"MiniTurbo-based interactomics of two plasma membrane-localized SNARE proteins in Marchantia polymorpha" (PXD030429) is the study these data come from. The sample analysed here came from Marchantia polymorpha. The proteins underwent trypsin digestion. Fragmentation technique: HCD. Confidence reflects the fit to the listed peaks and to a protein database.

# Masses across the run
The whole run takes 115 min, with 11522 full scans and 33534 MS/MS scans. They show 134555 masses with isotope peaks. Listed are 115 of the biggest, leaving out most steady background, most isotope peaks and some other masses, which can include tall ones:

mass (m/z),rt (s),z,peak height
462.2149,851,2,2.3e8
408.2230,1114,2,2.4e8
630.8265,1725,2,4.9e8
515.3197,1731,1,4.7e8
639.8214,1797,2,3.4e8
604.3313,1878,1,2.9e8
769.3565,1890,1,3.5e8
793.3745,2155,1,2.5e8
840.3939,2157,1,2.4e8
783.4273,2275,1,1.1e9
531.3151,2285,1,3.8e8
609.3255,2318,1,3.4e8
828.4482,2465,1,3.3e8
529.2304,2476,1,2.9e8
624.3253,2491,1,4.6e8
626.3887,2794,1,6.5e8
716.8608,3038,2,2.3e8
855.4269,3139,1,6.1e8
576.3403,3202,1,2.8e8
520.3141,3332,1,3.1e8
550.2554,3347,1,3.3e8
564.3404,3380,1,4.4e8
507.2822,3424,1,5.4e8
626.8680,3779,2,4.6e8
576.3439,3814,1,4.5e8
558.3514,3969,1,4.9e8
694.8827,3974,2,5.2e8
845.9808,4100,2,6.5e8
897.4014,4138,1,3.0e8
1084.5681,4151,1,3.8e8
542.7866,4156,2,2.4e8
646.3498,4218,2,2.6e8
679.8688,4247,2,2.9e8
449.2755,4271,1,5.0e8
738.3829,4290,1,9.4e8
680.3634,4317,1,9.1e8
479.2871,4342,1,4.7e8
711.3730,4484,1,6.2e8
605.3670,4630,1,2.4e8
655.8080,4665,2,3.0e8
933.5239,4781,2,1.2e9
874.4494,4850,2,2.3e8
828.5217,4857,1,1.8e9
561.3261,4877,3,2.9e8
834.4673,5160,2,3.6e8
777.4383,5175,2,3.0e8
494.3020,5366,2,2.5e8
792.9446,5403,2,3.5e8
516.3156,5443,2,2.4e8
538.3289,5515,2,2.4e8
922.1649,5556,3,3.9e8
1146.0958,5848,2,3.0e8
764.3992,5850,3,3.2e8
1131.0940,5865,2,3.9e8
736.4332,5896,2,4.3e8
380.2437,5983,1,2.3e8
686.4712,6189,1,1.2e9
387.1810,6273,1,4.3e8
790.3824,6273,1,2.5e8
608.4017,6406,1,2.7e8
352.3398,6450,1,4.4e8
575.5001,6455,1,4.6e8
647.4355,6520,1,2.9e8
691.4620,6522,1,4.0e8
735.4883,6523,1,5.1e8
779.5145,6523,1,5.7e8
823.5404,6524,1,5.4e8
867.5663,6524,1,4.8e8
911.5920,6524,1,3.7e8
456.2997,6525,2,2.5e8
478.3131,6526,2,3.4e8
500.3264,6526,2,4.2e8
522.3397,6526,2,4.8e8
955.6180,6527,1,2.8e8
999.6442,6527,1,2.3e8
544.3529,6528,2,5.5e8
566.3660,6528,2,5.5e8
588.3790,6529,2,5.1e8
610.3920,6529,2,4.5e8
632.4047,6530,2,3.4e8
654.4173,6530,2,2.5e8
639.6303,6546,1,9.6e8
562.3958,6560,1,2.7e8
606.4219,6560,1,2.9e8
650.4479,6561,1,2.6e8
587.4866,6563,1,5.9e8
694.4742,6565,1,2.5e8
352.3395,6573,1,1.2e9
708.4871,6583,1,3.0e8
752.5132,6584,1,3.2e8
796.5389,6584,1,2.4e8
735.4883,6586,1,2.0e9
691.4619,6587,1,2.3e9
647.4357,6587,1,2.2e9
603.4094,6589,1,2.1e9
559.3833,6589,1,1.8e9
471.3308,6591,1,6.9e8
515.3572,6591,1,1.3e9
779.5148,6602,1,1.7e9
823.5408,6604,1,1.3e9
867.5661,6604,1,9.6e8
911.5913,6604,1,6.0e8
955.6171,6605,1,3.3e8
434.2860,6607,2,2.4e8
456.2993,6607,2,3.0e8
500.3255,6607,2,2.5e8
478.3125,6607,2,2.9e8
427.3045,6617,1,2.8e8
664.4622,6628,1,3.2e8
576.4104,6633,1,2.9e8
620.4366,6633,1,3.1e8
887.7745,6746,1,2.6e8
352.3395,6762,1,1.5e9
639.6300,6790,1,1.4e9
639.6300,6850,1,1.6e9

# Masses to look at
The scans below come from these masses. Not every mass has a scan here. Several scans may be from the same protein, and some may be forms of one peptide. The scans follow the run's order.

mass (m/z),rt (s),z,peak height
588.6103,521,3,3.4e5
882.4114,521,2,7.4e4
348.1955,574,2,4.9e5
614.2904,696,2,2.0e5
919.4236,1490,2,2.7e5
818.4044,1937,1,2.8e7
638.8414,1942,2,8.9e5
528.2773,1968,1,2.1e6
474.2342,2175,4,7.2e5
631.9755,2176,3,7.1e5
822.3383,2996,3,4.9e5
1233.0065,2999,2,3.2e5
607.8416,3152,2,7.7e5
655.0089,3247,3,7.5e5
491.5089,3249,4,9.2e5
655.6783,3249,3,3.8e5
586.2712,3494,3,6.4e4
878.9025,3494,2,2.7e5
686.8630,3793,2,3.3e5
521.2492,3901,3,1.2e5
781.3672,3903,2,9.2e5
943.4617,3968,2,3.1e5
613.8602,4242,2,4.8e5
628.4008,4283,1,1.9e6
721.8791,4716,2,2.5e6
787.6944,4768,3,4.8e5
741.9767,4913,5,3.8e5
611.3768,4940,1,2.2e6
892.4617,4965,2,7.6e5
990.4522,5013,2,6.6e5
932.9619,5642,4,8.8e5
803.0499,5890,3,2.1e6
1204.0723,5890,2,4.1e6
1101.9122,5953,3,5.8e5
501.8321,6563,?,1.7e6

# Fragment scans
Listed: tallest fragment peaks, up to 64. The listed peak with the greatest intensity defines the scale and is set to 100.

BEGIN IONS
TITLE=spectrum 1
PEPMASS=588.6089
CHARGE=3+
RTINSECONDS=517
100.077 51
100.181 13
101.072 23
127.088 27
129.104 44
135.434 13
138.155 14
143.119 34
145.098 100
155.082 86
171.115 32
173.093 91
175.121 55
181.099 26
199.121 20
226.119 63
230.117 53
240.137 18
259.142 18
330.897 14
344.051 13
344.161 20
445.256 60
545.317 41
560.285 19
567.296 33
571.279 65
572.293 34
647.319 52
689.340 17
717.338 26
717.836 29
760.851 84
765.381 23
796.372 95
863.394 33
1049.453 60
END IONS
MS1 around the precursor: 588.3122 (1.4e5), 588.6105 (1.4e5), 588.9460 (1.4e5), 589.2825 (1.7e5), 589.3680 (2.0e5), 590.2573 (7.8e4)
Matched peaks: Imm-Q at 101.072 | a2 at 145.098 | b2-18 at 155.082 | b2 at 173.093 | y1 at 175.121 | b3-18 at 226.119 | int SGAQ at 344.161 | y4 at 445.256 | y5 at 560.285 | y6 at 647.319 | y14^2+ at 717.338 | y14^2+ M+1 at 717.836 | y15^2+ at 760.851 | y16^2+ at 796.372 | y8 at 863.394 | y10 at 1049.453
Possible identities:
1. ATASGAQKGESESDAQAR - confident

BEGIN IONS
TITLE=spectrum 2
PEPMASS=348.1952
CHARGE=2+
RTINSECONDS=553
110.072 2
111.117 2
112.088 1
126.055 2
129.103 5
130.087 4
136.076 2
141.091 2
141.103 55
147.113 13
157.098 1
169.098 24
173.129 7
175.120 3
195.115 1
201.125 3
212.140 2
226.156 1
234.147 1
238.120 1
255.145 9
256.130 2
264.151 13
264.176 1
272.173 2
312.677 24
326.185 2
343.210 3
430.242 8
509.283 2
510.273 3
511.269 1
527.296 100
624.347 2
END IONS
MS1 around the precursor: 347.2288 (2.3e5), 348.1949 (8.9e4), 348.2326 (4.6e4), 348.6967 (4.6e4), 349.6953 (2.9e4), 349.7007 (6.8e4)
Matched peaks: Imm-R-17 at 112.088 | a2 at 141.103 | b2 at 169.098 | y1 at 175.120 | int APS-18 at 238.120 | y5-18^2+ at 255.145 | int APS at 256.130 | y5^2+ at 264.151 | y3-17 at 326.185 | y3 at 343.210 | y4 at 430.242 | y5-18 at 509.283 | y5-17 at 510.273 | y5 at 527.296
Possible identities:
1. PAPSPAR - possible
2. APPAPSR - unlikely

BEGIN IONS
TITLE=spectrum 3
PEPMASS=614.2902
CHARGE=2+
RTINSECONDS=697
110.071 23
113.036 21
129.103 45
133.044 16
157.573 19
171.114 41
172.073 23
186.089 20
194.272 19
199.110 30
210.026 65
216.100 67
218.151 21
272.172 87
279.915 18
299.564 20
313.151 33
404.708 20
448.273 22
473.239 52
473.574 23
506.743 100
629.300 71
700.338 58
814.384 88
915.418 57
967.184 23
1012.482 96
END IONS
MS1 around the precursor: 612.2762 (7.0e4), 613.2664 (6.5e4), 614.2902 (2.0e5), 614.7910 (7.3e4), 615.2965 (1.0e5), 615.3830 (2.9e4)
Matched peaks: int GN at 172.073 | int NA at 186.089 | b2 at 216.100 | y2 at 272.172 | b3 at 313.151 | y10^2+ at 506.743 | y6 at 629.300 | y7 at 700.338 | y8 at 814.384 | y10 at 1012.482
Possible identities:
1. TNPTNAGGNEPR - confident

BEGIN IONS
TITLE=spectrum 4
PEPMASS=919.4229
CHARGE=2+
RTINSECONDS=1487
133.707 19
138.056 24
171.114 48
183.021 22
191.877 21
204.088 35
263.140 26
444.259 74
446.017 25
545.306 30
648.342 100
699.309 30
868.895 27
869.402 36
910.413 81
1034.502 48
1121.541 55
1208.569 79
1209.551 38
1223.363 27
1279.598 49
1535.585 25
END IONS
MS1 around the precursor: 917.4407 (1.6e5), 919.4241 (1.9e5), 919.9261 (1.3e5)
Matched peaks: a2 at 171.114 | y4 at 444.259 | y5 at 545.306 | y18^2+ at 868.895 | y18^2+ M+1 at 869.402 | parent-18^2+ at 910.413 | y10 at 1034.502 | y11 at 1121.541 | y12 at 1208.569 | y13 at 1279.598
Possible identities:
1. TPSDGTASSGTETTTPTAR - probable

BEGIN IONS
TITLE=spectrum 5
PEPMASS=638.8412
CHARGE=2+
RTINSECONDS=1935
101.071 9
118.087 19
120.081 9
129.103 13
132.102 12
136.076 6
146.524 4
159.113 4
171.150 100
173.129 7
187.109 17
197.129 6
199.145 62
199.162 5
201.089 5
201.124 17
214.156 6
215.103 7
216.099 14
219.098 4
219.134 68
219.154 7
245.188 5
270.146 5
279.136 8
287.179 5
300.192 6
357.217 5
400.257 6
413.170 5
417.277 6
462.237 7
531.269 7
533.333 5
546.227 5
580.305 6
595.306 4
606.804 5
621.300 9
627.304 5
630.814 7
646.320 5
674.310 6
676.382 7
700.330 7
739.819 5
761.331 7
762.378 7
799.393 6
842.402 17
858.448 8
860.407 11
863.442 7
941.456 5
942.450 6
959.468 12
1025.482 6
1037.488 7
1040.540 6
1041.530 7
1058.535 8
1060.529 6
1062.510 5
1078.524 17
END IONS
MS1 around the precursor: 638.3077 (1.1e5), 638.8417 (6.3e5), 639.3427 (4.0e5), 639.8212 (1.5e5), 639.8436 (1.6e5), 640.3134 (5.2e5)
Matched peaks: y1 at 118.087 | int SV-28 at 159.113 | a2 at 171.150 | int SV at 187.109 | b2 at 199.145 | y2-18 at 201.124 | int TN at 216.099 | y2 at 219.134 | b3 at 300.192 | y10-17^2+ at 531.269 | y5 at 533.333 | b11^2+ at 580.305 | y8 at 863.442 | b9-18 at 941.456 | b9-17 at 942.450 | b9 at 959.468 | b10-18 at 1040.540 | b10-17 at 1041.530 | b10 at 1058.535 | y10-18 at 1060.529 | y10 at 1078.524
Possible identities:
1. VVTNTNDKSVTV - confident

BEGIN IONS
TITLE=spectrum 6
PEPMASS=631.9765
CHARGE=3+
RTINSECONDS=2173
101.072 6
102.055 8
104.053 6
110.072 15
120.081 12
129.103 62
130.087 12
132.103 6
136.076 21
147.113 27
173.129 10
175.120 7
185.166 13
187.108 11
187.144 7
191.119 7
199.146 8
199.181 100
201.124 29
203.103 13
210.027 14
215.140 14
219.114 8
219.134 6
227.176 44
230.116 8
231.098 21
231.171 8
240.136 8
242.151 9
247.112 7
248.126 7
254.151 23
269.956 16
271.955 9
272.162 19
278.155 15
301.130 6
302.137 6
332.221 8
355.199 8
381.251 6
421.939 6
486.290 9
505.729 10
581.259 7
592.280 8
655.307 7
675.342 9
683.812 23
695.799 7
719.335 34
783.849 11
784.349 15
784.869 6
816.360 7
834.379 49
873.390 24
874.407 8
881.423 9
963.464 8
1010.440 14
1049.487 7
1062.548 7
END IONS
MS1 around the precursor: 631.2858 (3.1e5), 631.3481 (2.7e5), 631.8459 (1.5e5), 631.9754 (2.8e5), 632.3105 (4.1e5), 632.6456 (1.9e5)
Matched peaks: Imm-Q at 101.072 | Imm-E at 102.055 | Imm-M at 104.053 | Imm-H at 110.072 | y1-18 at 129.103 | y1-17 at 130.087 | y1 at 147.113 | int LT-28 at 187.144 | a2 at 199.181 | int TE-28 at 203.103 | int LT at 215.140 | b2 at 227.176 | int TE at 231.098 | y2 at 278.155 | int TEA at 302.137 | y9^2+ at 505.729 | y5 at 592.280 | y12^2+ at 655.307 | y13^2+ at 683.812 | y14^2+ at 719.335 | y15^2+ at 783.849 | y15^2+ M+1 at 784.349 | y7 at 816.360 | y16^2+ at 834.379 | y8 at 873.390 | b17^2+ at 874.407 | y9 at 1010.440
Possible identities:
1. LLTEAGGEIHGSHGQEMK - confident

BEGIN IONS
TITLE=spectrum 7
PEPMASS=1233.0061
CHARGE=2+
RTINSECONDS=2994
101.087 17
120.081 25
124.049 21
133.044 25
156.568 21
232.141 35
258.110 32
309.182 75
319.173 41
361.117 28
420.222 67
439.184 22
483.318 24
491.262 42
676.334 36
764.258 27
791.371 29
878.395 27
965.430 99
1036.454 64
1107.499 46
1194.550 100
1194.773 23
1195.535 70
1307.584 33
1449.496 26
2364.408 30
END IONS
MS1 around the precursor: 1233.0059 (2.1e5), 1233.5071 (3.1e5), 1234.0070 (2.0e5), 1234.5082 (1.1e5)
Matched peaks: Imm-C(cam) at 133.044 | y2 at 232.141 | b3-18 at 258.110 | y3 at 319.173 | int C(+57.02)AE at 361.117 | y4 at 420.222 | b4 at 439.184 | y5 at 491.262 | y7 at 676.334 | y8 at 791.371 | y9 at 878.395 | y10 at 965.430 | y11 at 1036.454 | y12 at 1107.499 | y13 at 1194.550
Possible identities:
1. SSTYC(+57.02)AEDDEISAASSDNAATSGR - confident

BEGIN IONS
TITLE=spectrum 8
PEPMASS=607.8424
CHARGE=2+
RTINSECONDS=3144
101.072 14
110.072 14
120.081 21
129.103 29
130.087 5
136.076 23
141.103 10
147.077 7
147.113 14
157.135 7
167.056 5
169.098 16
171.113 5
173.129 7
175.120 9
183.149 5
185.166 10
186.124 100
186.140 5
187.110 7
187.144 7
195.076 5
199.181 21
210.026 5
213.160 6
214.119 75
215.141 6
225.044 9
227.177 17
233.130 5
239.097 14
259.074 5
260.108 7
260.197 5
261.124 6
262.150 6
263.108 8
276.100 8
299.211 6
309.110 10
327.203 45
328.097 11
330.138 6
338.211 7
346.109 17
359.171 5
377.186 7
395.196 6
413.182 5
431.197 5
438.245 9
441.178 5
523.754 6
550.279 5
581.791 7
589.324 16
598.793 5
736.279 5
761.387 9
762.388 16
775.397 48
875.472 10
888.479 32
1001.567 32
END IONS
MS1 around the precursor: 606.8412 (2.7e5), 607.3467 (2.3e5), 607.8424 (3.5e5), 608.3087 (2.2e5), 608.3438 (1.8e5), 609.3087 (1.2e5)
Matched peaks: Imm-Q at 101.072 | y1-18 at 129.103 | y1-17 at 130.087 | y1 at 147.113 | int LG at 171.113 | int VL-28 at 185.166 | a2 at 186.124 | int LL-28 at 199.181 | int VL at 213.160 | b2 at 214.119 | int LL at 227.177 | y2 at 260.197 | a3 at 299.211 | b3 at 327.203 | y5 at 589.324 | y7 at 775.397 | y8 at 888.479 | y9 at 1001.567
Possible identities:
1. NVLLGESNQLK - confident

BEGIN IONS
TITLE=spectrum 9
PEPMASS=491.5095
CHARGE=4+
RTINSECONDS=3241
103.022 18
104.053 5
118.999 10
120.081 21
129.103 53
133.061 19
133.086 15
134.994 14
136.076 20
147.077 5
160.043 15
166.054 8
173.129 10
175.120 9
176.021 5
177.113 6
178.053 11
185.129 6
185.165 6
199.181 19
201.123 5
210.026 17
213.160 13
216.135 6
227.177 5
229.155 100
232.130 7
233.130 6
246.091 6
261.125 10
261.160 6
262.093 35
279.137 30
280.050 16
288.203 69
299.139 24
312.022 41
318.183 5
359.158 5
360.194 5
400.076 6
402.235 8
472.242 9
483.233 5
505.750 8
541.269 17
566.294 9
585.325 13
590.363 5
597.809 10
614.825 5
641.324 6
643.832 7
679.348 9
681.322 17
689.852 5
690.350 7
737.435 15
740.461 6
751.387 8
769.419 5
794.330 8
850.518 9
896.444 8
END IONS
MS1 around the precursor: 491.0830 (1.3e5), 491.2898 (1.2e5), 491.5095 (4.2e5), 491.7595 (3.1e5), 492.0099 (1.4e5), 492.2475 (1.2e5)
Matched peaks: Imm-Y at 136.076 | y1 at 175.120 | a2 at 199.181 | b2 at 227.177 | y2 at 288.203 | int KDD at 359.158 | int LKDD at 472.242 | y8^2+ at 505.750 | y9^2+ at 541.269 | y4 at 566.294 | b5 at 585.325 | y10^2+ at 597.809 | y11^2+ at 641.324 | y5 at 681.322 | y12^2+ at 689.852 | y12^2+ M+1 at 690.350 | b7 at 769.419 | y7 at 896.444
Possible identities:
1. LLKDDPSLANSKDYDLR - confident

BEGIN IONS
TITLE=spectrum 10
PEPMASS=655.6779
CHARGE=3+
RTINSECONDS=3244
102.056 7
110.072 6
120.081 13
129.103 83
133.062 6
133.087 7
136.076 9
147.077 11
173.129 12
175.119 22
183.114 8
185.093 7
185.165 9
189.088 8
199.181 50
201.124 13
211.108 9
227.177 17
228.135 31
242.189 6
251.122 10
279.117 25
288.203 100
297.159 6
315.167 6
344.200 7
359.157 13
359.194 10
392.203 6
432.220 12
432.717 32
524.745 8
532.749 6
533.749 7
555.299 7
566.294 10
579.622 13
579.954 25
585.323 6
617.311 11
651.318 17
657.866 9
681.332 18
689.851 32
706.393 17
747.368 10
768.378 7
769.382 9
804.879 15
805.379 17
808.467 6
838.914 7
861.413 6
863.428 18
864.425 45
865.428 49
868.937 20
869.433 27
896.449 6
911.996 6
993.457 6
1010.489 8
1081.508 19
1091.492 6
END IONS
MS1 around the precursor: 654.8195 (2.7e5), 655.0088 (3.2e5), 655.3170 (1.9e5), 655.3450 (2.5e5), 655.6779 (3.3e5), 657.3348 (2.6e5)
Matched peaks: Imm-Y at 136.076 | y1 at 175.119 | a2 at 199.181 | b2 at 227.177 | y2 at 288.203 | int KDD at 359.157 | y9-17^2+ at 532.749 | y4 at 566.294 | y15^3+ at 579.622 | y15^3+ M+1 at 579.954 | b5 at 585.323 | y16^3+ at 617.311 | y5 at 681.332 | y12^2+ at 689.851 | y13^2+ at 747.368 | y14^2+ at 804.879 | y14^2+ M+1 at 805.379 | y15^2+ at 868.937 | y15^2+ M+1 at 869.433 | y7 at 896.449 | y8-17 at 993.457 | y8 at 1010.489
Possible identities:
1. LLKDDPSLANSKDYDLR as its M+2 isotope - confident

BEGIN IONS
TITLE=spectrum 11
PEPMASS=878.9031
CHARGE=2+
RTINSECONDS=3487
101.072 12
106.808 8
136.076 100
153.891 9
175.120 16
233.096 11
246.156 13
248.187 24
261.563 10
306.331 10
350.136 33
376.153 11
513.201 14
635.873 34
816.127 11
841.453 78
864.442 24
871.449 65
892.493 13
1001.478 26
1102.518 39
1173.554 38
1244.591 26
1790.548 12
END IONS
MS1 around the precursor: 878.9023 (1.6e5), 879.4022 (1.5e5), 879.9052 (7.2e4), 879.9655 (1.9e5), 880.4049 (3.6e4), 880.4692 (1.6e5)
Matched peaks: Imm-Y at 136.076 | y1 at 175.120 | y2 at 246.156 | b3 at 350.136 | b4 at 513.201 | y8 at 841.453 | y9 at 1001.478 | y10 at 1102.518 | y11 at 1173.554 | y12 at 1244.591
Possible identities:
1. ADYYAATC(+57.02)PNAEAIAR - confident

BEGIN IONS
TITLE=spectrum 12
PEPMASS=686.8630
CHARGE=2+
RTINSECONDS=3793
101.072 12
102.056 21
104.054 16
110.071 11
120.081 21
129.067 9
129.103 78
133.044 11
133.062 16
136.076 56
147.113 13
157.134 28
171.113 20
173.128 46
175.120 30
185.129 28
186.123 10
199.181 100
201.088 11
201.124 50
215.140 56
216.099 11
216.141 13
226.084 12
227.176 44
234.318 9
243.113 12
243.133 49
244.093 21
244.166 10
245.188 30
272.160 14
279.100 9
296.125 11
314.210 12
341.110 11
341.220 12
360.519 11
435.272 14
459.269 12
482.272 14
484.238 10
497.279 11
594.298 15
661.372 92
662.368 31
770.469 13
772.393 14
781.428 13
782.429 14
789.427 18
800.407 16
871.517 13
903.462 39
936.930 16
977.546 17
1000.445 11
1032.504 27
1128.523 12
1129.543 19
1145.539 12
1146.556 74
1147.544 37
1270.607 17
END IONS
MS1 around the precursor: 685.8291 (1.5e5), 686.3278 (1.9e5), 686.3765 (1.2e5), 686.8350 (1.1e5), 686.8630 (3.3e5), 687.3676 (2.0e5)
Matched peaks: Imm-Q at 101.072 | Imm-E at 102.056 | Imm-F at 120.081 | y1 at 175.120 | a2 at 199.181 | b2 at 227.176 | b3 at 341.220 | y3 at 435.272 | y5 at 661.372 | y6-17 at 772.393 | y6 at 789.427 | y7 at 903.462 | y8 at 1032.504 | y9-17 at 1129.543 | y9 at 1146.556
Possible identities:
1. LINENQPEFLR - confident

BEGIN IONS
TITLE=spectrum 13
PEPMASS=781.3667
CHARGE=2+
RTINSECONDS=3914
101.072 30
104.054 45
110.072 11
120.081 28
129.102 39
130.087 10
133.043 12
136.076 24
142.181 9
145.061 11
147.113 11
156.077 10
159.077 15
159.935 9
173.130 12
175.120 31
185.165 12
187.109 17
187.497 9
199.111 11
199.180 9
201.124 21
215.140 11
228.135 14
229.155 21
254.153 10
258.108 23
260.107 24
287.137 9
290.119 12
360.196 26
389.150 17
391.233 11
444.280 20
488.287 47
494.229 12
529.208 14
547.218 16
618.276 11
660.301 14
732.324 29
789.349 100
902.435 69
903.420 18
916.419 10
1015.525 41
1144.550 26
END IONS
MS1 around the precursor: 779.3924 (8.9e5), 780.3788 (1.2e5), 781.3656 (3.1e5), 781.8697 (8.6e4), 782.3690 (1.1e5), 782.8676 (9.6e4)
Matched peaks: Imm-Q at 101.072 | Imm-M at 104.054 | b2 at 159.077 | y1 at 175.120 | int QE at 258.108 | int MQ at 260.107 | b3 at 290.119 | y3 at 360.196 | int MQE at 389.150 | b5-18 at 529.208 | b5 at 547.218 | y5 at 618.276 | b6 at 660.301 | y6 at 732.324 | y7 at 789.349 | y8 at 902.435 | y9 at 1015.525 | y10 at 1144.550
Possible identities:
1. SAMQELLGNEEGQR - confident

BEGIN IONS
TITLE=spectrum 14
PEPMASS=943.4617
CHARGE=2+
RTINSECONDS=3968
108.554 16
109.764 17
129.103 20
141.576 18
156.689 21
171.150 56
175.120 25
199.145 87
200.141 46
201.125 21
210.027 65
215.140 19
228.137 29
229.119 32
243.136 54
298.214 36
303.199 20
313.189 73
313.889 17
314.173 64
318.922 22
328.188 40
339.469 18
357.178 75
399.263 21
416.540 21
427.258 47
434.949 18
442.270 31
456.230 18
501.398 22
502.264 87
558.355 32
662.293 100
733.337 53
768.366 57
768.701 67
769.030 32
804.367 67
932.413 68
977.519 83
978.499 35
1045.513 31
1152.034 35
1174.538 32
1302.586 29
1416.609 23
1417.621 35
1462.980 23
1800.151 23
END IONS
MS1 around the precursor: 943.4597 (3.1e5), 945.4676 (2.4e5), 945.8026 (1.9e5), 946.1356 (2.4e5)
Matched peaks: y1 at 175.120 | a2 at 215.140 | b2 at 243.136 | int LQA at 313.189 | b3 at 357.178 | y4 at 502.264 | y5 at 662.293 | y6 at 733.337 | y7 at 804.367 | y8 at 932.413 | y9 at 1045.513 | y10 at 1174.538
Possible identities:
1. LENINQELQAAC(+57.02)PTER - confident

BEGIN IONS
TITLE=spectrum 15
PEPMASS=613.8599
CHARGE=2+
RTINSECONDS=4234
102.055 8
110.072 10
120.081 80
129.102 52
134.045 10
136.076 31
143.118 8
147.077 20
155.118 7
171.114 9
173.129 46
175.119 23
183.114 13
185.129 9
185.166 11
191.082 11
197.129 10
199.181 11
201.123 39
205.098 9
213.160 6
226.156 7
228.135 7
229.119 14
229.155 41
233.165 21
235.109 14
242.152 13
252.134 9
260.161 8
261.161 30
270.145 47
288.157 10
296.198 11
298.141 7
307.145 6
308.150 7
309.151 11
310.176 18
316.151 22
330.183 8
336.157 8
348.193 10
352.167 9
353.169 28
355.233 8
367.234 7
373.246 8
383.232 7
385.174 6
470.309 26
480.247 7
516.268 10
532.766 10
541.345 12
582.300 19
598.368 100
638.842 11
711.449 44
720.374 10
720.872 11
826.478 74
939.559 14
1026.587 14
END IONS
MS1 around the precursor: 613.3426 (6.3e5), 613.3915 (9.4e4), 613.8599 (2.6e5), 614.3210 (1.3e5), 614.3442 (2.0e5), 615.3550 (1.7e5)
Matched peaks: int IG-28 at 143.118 | int IG at 171.114 | a2 at 173.129 | y1 at 175.119 | b2-18 at 183.114 | int PV at 197.129 | b2 at 201.123 | int ID at 229.119 | int IGA at 242.152 | a3 at 260.161 | b3-18 at 270.145 | b3 at 288.157 | int PVV at 296.198 | int SID-18 at 298.141 | int SID at 316.151 | int APVV at 367.234 | b4-18 at 383.232 | y4 at 470.309 | b5 at 516.268 | y5 at 541.345 | y6 at 598.368 | y7 at 711.449 | y8 at 826.478 | y9 at 939.559 | y10 at 1026.587
Possible identities:
1. LSSIDIGAPVVR - confident

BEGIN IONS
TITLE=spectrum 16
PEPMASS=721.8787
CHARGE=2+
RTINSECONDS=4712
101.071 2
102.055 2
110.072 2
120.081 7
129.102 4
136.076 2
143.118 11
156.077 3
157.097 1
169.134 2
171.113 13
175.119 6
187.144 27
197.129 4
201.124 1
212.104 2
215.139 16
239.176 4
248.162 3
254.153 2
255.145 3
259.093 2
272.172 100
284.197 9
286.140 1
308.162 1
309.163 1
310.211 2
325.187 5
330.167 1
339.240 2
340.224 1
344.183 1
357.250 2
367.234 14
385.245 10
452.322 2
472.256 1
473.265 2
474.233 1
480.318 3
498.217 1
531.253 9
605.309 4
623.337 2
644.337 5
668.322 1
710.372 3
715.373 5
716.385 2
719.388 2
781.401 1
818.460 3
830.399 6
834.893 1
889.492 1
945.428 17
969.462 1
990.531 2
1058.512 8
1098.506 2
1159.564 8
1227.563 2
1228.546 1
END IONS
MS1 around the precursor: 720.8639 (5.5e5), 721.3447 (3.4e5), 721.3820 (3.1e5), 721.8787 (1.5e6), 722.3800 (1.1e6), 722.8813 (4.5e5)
Matched peaks: a2 at 143.118 | b2 at 171.113 | y1 at 175.119 | int LT-28 at 187.144 | int LT-18 at 197.129 | int LT at 215.139 | y2-17 at 255.145 | y2 at 272.172 | b3 at 284.197 | int TID at 330.167 | a4 at 357.250 | b4-18 at 367.234 | b4 at 385.245 | y4 at 474.233 | b5-18 at 480.318 | y5 at 531.253 | y6 at 644.337 | b7-18 at 710.372 | y7 at 715.373 | y8 at 830.399 | y9 at 945.428 | y10 at 1058.512 | y11 at 1159.564
Possible identities:
1. GLLTIDDALGSDPR - confident

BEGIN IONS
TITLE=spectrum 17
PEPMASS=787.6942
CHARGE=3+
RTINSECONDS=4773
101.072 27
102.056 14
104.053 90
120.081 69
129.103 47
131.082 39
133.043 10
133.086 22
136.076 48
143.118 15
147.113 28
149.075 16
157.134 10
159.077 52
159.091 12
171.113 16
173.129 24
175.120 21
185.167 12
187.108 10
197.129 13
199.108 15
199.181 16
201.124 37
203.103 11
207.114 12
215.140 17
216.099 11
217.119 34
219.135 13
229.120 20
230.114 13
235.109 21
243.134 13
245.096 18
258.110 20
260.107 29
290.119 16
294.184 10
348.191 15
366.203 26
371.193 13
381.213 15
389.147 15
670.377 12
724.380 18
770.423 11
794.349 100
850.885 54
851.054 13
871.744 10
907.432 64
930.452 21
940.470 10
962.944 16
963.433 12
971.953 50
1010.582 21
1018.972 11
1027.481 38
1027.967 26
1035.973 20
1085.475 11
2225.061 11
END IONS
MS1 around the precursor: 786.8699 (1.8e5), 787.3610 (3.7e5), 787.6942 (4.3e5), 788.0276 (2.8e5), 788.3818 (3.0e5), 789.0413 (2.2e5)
Matched peaks: Imm-Q at 101.072 | Imm-E at 102.056 | Imm-M at 104.053 | Imm-F at 120.081 | y1-18 at 129.103 | a2 at 131.082 | Imm-C(cam) at 133.043 | int LG-28 at 143.118 | y1 at 147.113 | b2 at 159.077 | int LG at 171.113 | int SF-28 at 207.114 | int EL-28 at 215.140 | int QE-28 at 230.114 | int SF at 235.109 | int EL at 243.134 | int QE at 258.110 | int MQ at 260.107 | b3 at 290.119 | y2 at 294.184 | int QEL at 371.193 | y3 at 381.213 | int MQE at 389.147 | y13^2+ at 794.349 | y14^2+ at 850.885 | y15^2+ at 907.432 | y16-18^2+ at 962.944 | y16-17^2+ at 963.433 | y16^2+ at 971.953 | y17-17^2+ at 1027.481 | y17^2+ at 1035.973
Possible identities:
1. SAMQELLGNEEGQRFC(+57.02)ESFK as its M+1 isotope - probable

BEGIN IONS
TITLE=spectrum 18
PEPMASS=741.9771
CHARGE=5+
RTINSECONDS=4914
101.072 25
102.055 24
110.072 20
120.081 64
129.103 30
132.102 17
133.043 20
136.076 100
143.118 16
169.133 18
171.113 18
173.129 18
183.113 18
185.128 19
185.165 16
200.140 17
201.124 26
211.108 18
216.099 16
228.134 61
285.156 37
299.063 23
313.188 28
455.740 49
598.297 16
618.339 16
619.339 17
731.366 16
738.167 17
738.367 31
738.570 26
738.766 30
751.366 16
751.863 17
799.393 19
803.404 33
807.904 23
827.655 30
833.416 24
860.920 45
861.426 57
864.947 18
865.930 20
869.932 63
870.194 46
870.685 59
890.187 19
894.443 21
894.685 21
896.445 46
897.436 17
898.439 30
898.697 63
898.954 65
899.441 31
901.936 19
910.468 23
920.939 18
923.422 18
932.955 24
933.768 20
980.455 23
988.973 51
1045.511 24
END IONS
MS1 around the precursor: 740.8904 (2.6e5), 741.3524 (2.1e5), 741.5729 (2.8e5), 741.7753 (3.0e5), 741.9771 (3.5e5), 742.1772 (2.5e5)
Matched peaks: no assignments
Possible identities: no peptide assigned

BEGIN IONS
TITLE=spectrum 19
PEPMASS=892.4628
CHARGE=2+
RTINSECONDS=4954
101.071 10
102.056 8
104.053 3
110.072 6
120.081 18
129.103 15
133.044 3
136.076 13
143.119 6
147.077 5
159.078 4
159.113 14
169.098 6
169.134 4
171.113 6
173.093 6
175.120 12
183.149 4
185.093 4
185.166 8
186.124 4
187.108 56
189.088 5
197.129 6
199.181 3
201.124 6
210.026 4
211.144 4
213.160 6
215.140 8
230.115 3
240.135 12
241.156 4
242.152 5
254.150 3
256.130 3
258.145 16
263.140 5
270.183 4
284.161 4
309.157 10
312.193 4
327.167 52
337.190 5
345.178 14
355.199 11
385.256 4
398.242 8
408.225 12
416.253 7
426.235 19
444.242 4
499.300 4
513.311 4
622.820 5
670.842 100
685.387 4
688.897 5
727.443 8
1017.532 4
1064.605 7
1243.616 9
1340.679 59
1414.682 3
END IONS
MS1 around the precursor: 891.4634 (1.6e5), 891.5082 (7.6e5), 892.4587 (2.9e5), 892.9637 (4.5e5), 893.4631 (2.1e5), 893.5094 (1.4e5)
Matched peaks: Imm-Q at 101.071 | Imm-E at 102.056 | Imm-F at 120.081 | int VA-28 at 143.119 | int AS at 159.078 | a2 at 159.113 | b2-18 at 169.098 | int VP-28 at 169.134 | int VA at 171.113 | y1 at 175.120 | int PL-28 at 183.149 | b2 at 187.108 | int VP at 197.129 | int PL at 211.144 | b3-18 at 240.135 | b3 at 258.145 | int SVP at 284.161 | b4-18 at 327.167 | b4 at 345.178 | int ASVP at 355.199 | y3 at 385.256 | a5 at 416.253 | b5-18 at 426.235 | b5 at 444.242 | y4 at 499.300 | y11^2+ at 670.842 | y5 at 685.387 | y8 at 1017.532 | y10 at 1243.616 | y11 at 1340.679
Possible identities:
1. SVASVPPEQGFWNPLR - confident

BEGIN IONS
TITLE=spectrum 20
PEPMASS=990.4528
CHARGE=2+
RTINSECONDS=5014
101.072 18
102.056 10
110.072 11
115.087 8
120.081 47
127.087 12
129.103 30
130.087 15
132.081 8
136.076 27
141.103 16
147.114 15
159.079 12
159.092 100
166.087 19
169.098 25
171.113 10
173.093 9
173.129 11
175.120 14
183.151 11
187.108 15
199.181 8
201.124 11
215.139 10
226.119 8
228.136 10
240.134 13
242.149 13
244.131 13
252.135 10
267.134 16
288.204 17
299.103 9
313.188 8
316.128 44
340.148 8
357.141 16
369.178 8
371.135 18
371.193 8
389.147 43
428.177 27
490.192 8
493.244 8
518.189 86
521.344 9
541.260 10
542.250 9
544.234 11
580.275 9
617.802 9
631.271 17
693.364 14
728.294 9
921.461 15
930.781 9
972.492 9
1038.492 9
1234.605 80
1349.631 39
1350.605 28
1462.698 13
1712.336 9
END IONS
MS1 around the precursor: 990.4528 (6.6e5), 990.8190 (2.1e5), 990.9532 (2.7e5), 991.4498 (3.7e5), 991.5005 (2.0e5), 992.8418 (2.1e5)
Matched peaks: Imm-E at 102.056 | y1-18 at 129.103 | y1-17 at 130.087 | y1 at 147.114 | Imm-W at 159.092 | int SV-18 at 169.098 | int LS-28 at 173.129 | int SV at 187.108 | int LS at 201.124 | int WE at 316.128 | b3-18 at 371.135 | b3 at 389.147 | a4 at 490.192 | y4 at 493.244 | b4 at 518.189 | int PSEID at 542.250 | y5 at 580.275 | y11^2+ at 617.802 | b5 at 631.271 | y6 at 693.364 | b6-18 at 728.294 | y8 at 921.461 | y11 at 1234.605 | y12 at 1349.631 | y13 at 1462.698
Possible identities:
1. SDWEIDPSEIDLSC(+57.02)SVK - confident

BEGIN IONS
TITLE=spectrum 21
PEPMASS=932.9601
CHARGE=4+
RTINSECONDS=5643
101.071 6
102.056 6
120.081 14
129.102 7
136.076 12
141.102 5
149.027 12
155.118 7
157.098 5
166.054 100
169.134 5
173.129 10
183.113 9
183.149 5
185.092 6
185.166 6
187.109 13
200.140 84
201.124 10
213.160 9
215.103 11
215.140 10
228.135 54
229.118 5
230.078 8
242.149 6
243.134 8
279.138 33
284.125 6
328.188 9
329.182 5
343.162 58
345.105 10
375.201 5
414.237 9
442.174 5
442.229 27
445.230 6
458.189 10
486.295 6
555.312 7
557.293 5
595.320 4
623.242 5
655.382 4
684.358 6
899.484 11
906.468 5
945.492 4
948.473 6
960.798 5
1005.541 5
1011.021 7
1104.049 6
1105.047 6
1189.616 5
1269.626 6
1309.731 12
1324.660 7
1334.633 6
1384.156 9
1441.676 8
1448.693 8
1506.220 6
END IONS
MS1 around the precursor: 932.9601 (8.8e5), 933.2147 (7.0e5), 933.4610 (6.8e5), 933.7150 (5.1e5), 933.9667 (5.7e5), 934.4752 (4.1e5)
Matched peaks: no assignments
Possible identities: no confident match

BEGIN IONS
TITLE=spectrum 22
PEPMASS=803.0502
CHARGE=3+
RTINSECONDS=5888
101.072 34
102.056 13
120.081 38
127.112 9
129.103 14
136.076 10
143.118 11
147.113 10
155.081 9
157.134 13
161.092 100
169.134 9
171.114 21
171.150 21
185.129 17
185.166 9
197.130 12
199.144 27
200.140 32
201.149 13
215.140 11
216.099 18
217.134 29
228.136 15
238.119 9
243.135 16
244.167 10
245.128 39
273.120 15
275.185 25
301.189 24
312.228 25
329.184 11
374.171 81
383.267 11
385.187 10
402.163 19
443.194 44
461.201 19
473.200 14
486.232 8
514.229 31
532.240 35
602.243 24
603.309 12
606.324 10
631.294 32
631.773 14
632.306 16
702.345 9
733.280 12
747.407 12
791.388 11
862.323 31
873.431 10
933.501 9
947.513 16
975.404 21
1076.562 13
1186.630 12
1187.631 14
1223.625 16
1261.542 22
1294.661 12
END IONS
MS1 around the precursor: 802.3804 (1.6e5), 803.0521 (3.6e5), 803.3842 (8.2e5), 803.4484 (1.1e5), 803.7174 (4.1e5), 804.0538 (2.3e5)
Matched peaks: Imm-Q at 101.072 | Imm-E at 102.056 | Imm-F at 120.081 | y2 at 161.092 | a3 at 245.128 | b3 at 273.120 | int LSQ at 329.184 | int PFE at 374.171 | b4 at 402.163 | int PFES at 461.201 | b5 at 473.200 | int PFESA at 532.240 | b6 at 602.243 | b7 at 733.280 | y8 at 791.388 | b8 at 862.323 | b9 at 975.404 | b12 at 1261.542
Possible identities:
1. SGQEAEMELSQALEIPFESAVAA - probable

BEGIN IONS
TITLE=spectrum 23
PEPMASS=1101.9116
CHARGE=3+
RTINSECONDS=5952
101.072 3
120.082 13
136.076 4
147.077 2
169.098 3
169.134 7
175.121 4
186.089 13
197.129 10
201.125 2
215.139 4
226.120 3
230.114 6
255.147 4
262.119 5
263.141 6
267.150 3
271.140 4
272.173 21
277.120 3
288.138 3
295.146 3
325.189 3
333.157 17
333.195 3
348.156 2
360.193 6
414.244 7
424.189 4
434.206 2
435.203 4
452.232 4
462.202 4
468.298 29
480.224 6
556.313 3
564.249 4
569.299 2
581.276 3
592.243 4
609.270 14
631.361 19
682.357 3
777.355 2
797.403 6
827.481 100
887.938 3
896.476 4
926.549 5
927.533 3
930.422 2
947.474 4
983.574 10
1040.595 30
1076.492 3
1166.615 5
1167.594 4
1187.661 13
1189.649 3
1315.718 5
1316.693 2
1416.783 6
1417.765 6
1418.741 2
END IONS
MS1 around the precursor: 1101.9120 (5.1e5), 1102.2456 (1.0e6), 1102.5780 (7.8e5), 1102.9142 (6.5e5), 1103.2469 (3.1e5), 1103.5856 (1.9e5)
Matched peaks: Imm-Q at 101.072 | Imm-F at 120.082 | Imm-Y at 136.076 | int PA at 169.098 | int VP-28 at 169.134 | y1 at 175.121 | b2 at 186.089 | int VP at 197.129 | int TL at 215.139 | int PAG at 226.120 | int TQ at 230.114 | y2-17 at 255.147 | int NF at 262.119 | int VY at 263.141 | int FF-28 at 267.150 | int VGN at 271.140 | y2 at 272.173 | int FE at 277.120 | int FF at 295.146 | b3 at 333.157 | int PVY at 360.193 | y7^2+ at 414.244 | int FFE at 424.189 | int TQFG at 434.206 | a4 at 452.232 | y4 at 468.298 | b4 at 480.224 | int PVYPV at 556.313 | int PAGLET at 569.299 | a5 at 581.276 | b5-17 at 592.243 | b5 at 609.270 | y5 at 631.361 | b7 at 777.355 | y7 at 827.481 | y8 at 926.549 | b9 at 947.474 | y9 at 983.574 | y10 at 1040.595 | y11 at 1187.661 | y12 at 1315.718 | y13 at 1416.783
Possible identities:
1. ANFFEPAGLETLDVGNVLTQFGGVPVYPVPR - confident

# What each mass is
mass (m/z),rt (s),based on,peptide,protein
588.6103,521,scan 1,ATASGAQKGESESDAQAR,Transducin/WD40 repeat-like superfamily protein (A0AAF6BT99)
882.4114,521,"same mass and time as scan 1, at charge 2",ATASGAQKGESESDAQAR,Transducin/WD40 repeat-like superfamily protein (A0AAF6BT99)
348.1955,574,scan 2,PAPSPAR (only a guess),-
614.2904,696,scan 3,TNPTNAGGNEPR,HTH La-type RNA-binding domain-containing protein (A0A176VHF9)
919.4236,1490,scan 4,TPSDGTASSGTETTTPTAR,HTH La-type RNA-binding domain-containing protein (A0A176VHF9)
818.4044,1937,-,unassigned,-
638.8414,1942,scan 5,VVTNTNDKSVTV,Small ribosomal subunit protein uS17c (A0A176W5W3)
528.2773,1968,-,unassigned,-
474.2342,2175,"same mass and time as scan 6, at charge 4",LLTEAGGEIHGSHGQEMK,non-specific serine/threonine protein kinase (A0A176VUW8)
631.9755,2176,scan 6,LLTEAGGEIHGSHGQEMK,non-specific serine/threonine protein kinase (A0A176VUW8)
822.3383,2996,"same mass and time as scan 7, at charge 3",SSTYC(+57.02)AEDDEISAASSDNAATSGR,"Elongation factor G, mitochondrial (A0AAF6AK77)"
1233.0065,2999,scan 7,SSTYC(+57.02)AEDDEISAASSDNAATSGR,"Elongation factor G, mitochondrial (A0AAF6AK77)"
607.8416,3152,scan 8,NVLLGESNQLK,non-specific serine/threonine protein kinase (A0A176VUW8)
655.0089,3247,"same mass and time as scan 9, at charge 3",LLKDDPSLANSKDYDLR,non-specific serine/threonine protein kinase (A0A176VUW8)
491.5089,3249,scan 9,LLKDDPSLANSKDYDLR,non-specific serine/threonine protein kinase (A0A176VUW8)
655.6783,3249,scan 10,LLKDDPSLANSKDYDLR as its M+2 isotope,non-specific serine/threonine protein kinase (A0A176VUW8)
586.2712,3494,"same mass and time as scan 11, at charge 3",ADYYAATC(+57.02)PNAEAIAR,Peroxidase (A0A176VQ06)
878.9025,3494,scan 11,ADYYAATC(+57.02)PNAEAIAR,Peroxidase (A0A176VQ06)
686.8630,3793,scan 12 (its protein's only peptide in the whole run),LINENQPEFLR,Ubiquitin receptor RAD23 (A0A176WN26) (rests on one peptide)
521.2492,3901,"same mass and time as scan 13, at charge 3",SAMQELLGNEEGQR,"Elongation factor G, mitochondrial (A0AAF6AK77)"
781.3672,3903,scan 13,SAMQELLGNEEGQR,"Elongation factor G, mitochondrial (A0AAF6AK77)"
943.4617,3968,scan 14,LENINQELQAAC(+57.02)PTER,non-specific serine/threonine protein kinase (A0A176VUW8)
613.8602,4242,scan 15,LSSIDIGAPVVR,Transducin/WD40 repeat-like superfamily protein (A0AAF6BT99)
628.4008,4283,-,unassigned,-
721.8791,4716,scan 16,GLLTIDDALGSDPR,Peroxidase (A0A176VQ06)
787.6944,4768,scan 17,SAMQELLGNEEGQRFC(+57.02)ESFK as its M+1 isotope,"Elongation factor G, mitochondrial (A0AAF6AK77)"
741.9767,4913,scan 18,unassigned,-
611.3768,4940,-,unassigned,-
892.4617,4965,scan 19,SVASVPPEQGFWNPLR,"Elongation factor G, mitochondrial (A0AAF6AK77)"
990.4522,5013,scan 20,SDWEIDPSEIDLSC(+57.02)SVK,non-specific serine/threonine protein kinase (A0A176VUW8)
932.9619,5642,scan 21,unassigned,-
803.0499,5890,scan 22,SGQEAEMELSQALEIPFESAVAA,Small ribosomal subunit protein uS17c (A0A176W5W3)
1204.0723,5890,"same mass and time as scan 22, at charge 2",SGQEAEMELSQALEIPFESAVAA,Small ribosomal subunit protein uS17c (A0A176W5W3)
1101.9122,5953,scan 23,ANFFEPAGLETLDVGNVLTQFGGVPVYPVPR,Transducin/WD40 repeat-like superfamily protein (A0AAF6BT99)
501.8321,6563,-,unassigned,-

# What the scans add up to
- Scans 1, 15 and 23: 3 peptides of Transducin/WD40 repeat-like superfamily protein (Mp_6g18150, A0AAF6BT99). These scans cover residues 121-132, 357-387 and 1226-1243 of its 1736 residues.
- Scans 3 and 4: 2 peptides of HTH La-type RNA-binding domain-containing protein (AXG93_3932s1120, A0A176VHF9). These scans cover residues 369-380 and 931-949 of its 1289 residues.
- Scans 5 and 22: 2 peptides of Small ribosomal subunit protein uS17c (AXG93_115s1400, A0A176W5W3). These scans cover residues 137-148 and 205-227 of its 227 residues.
- Scans 6, 8, 9, 10, 14 and 20: 5 peptides of non-specific serine/threonine protein kinase (AXG93_2752s1760, A0A176VUW8). These scans cover residues 69-85, 135-152, 162-178, 301-311 and 429-444 of its 498 residues.
- Scans 7, 13, 17 and 19: 4 peptides of Elongation factor G, mitochondrial (Mp_1g01140, A0AAF6AK77). These scans cover residues 18-41 and 76-111 of its 739 residues.
- Scans 11 and 16: 2 peptides of Peroxidase (AXG93_2318s1390, A0A176VQ06). These scans cover residues 31-46 and 267-280 of its 328 residues.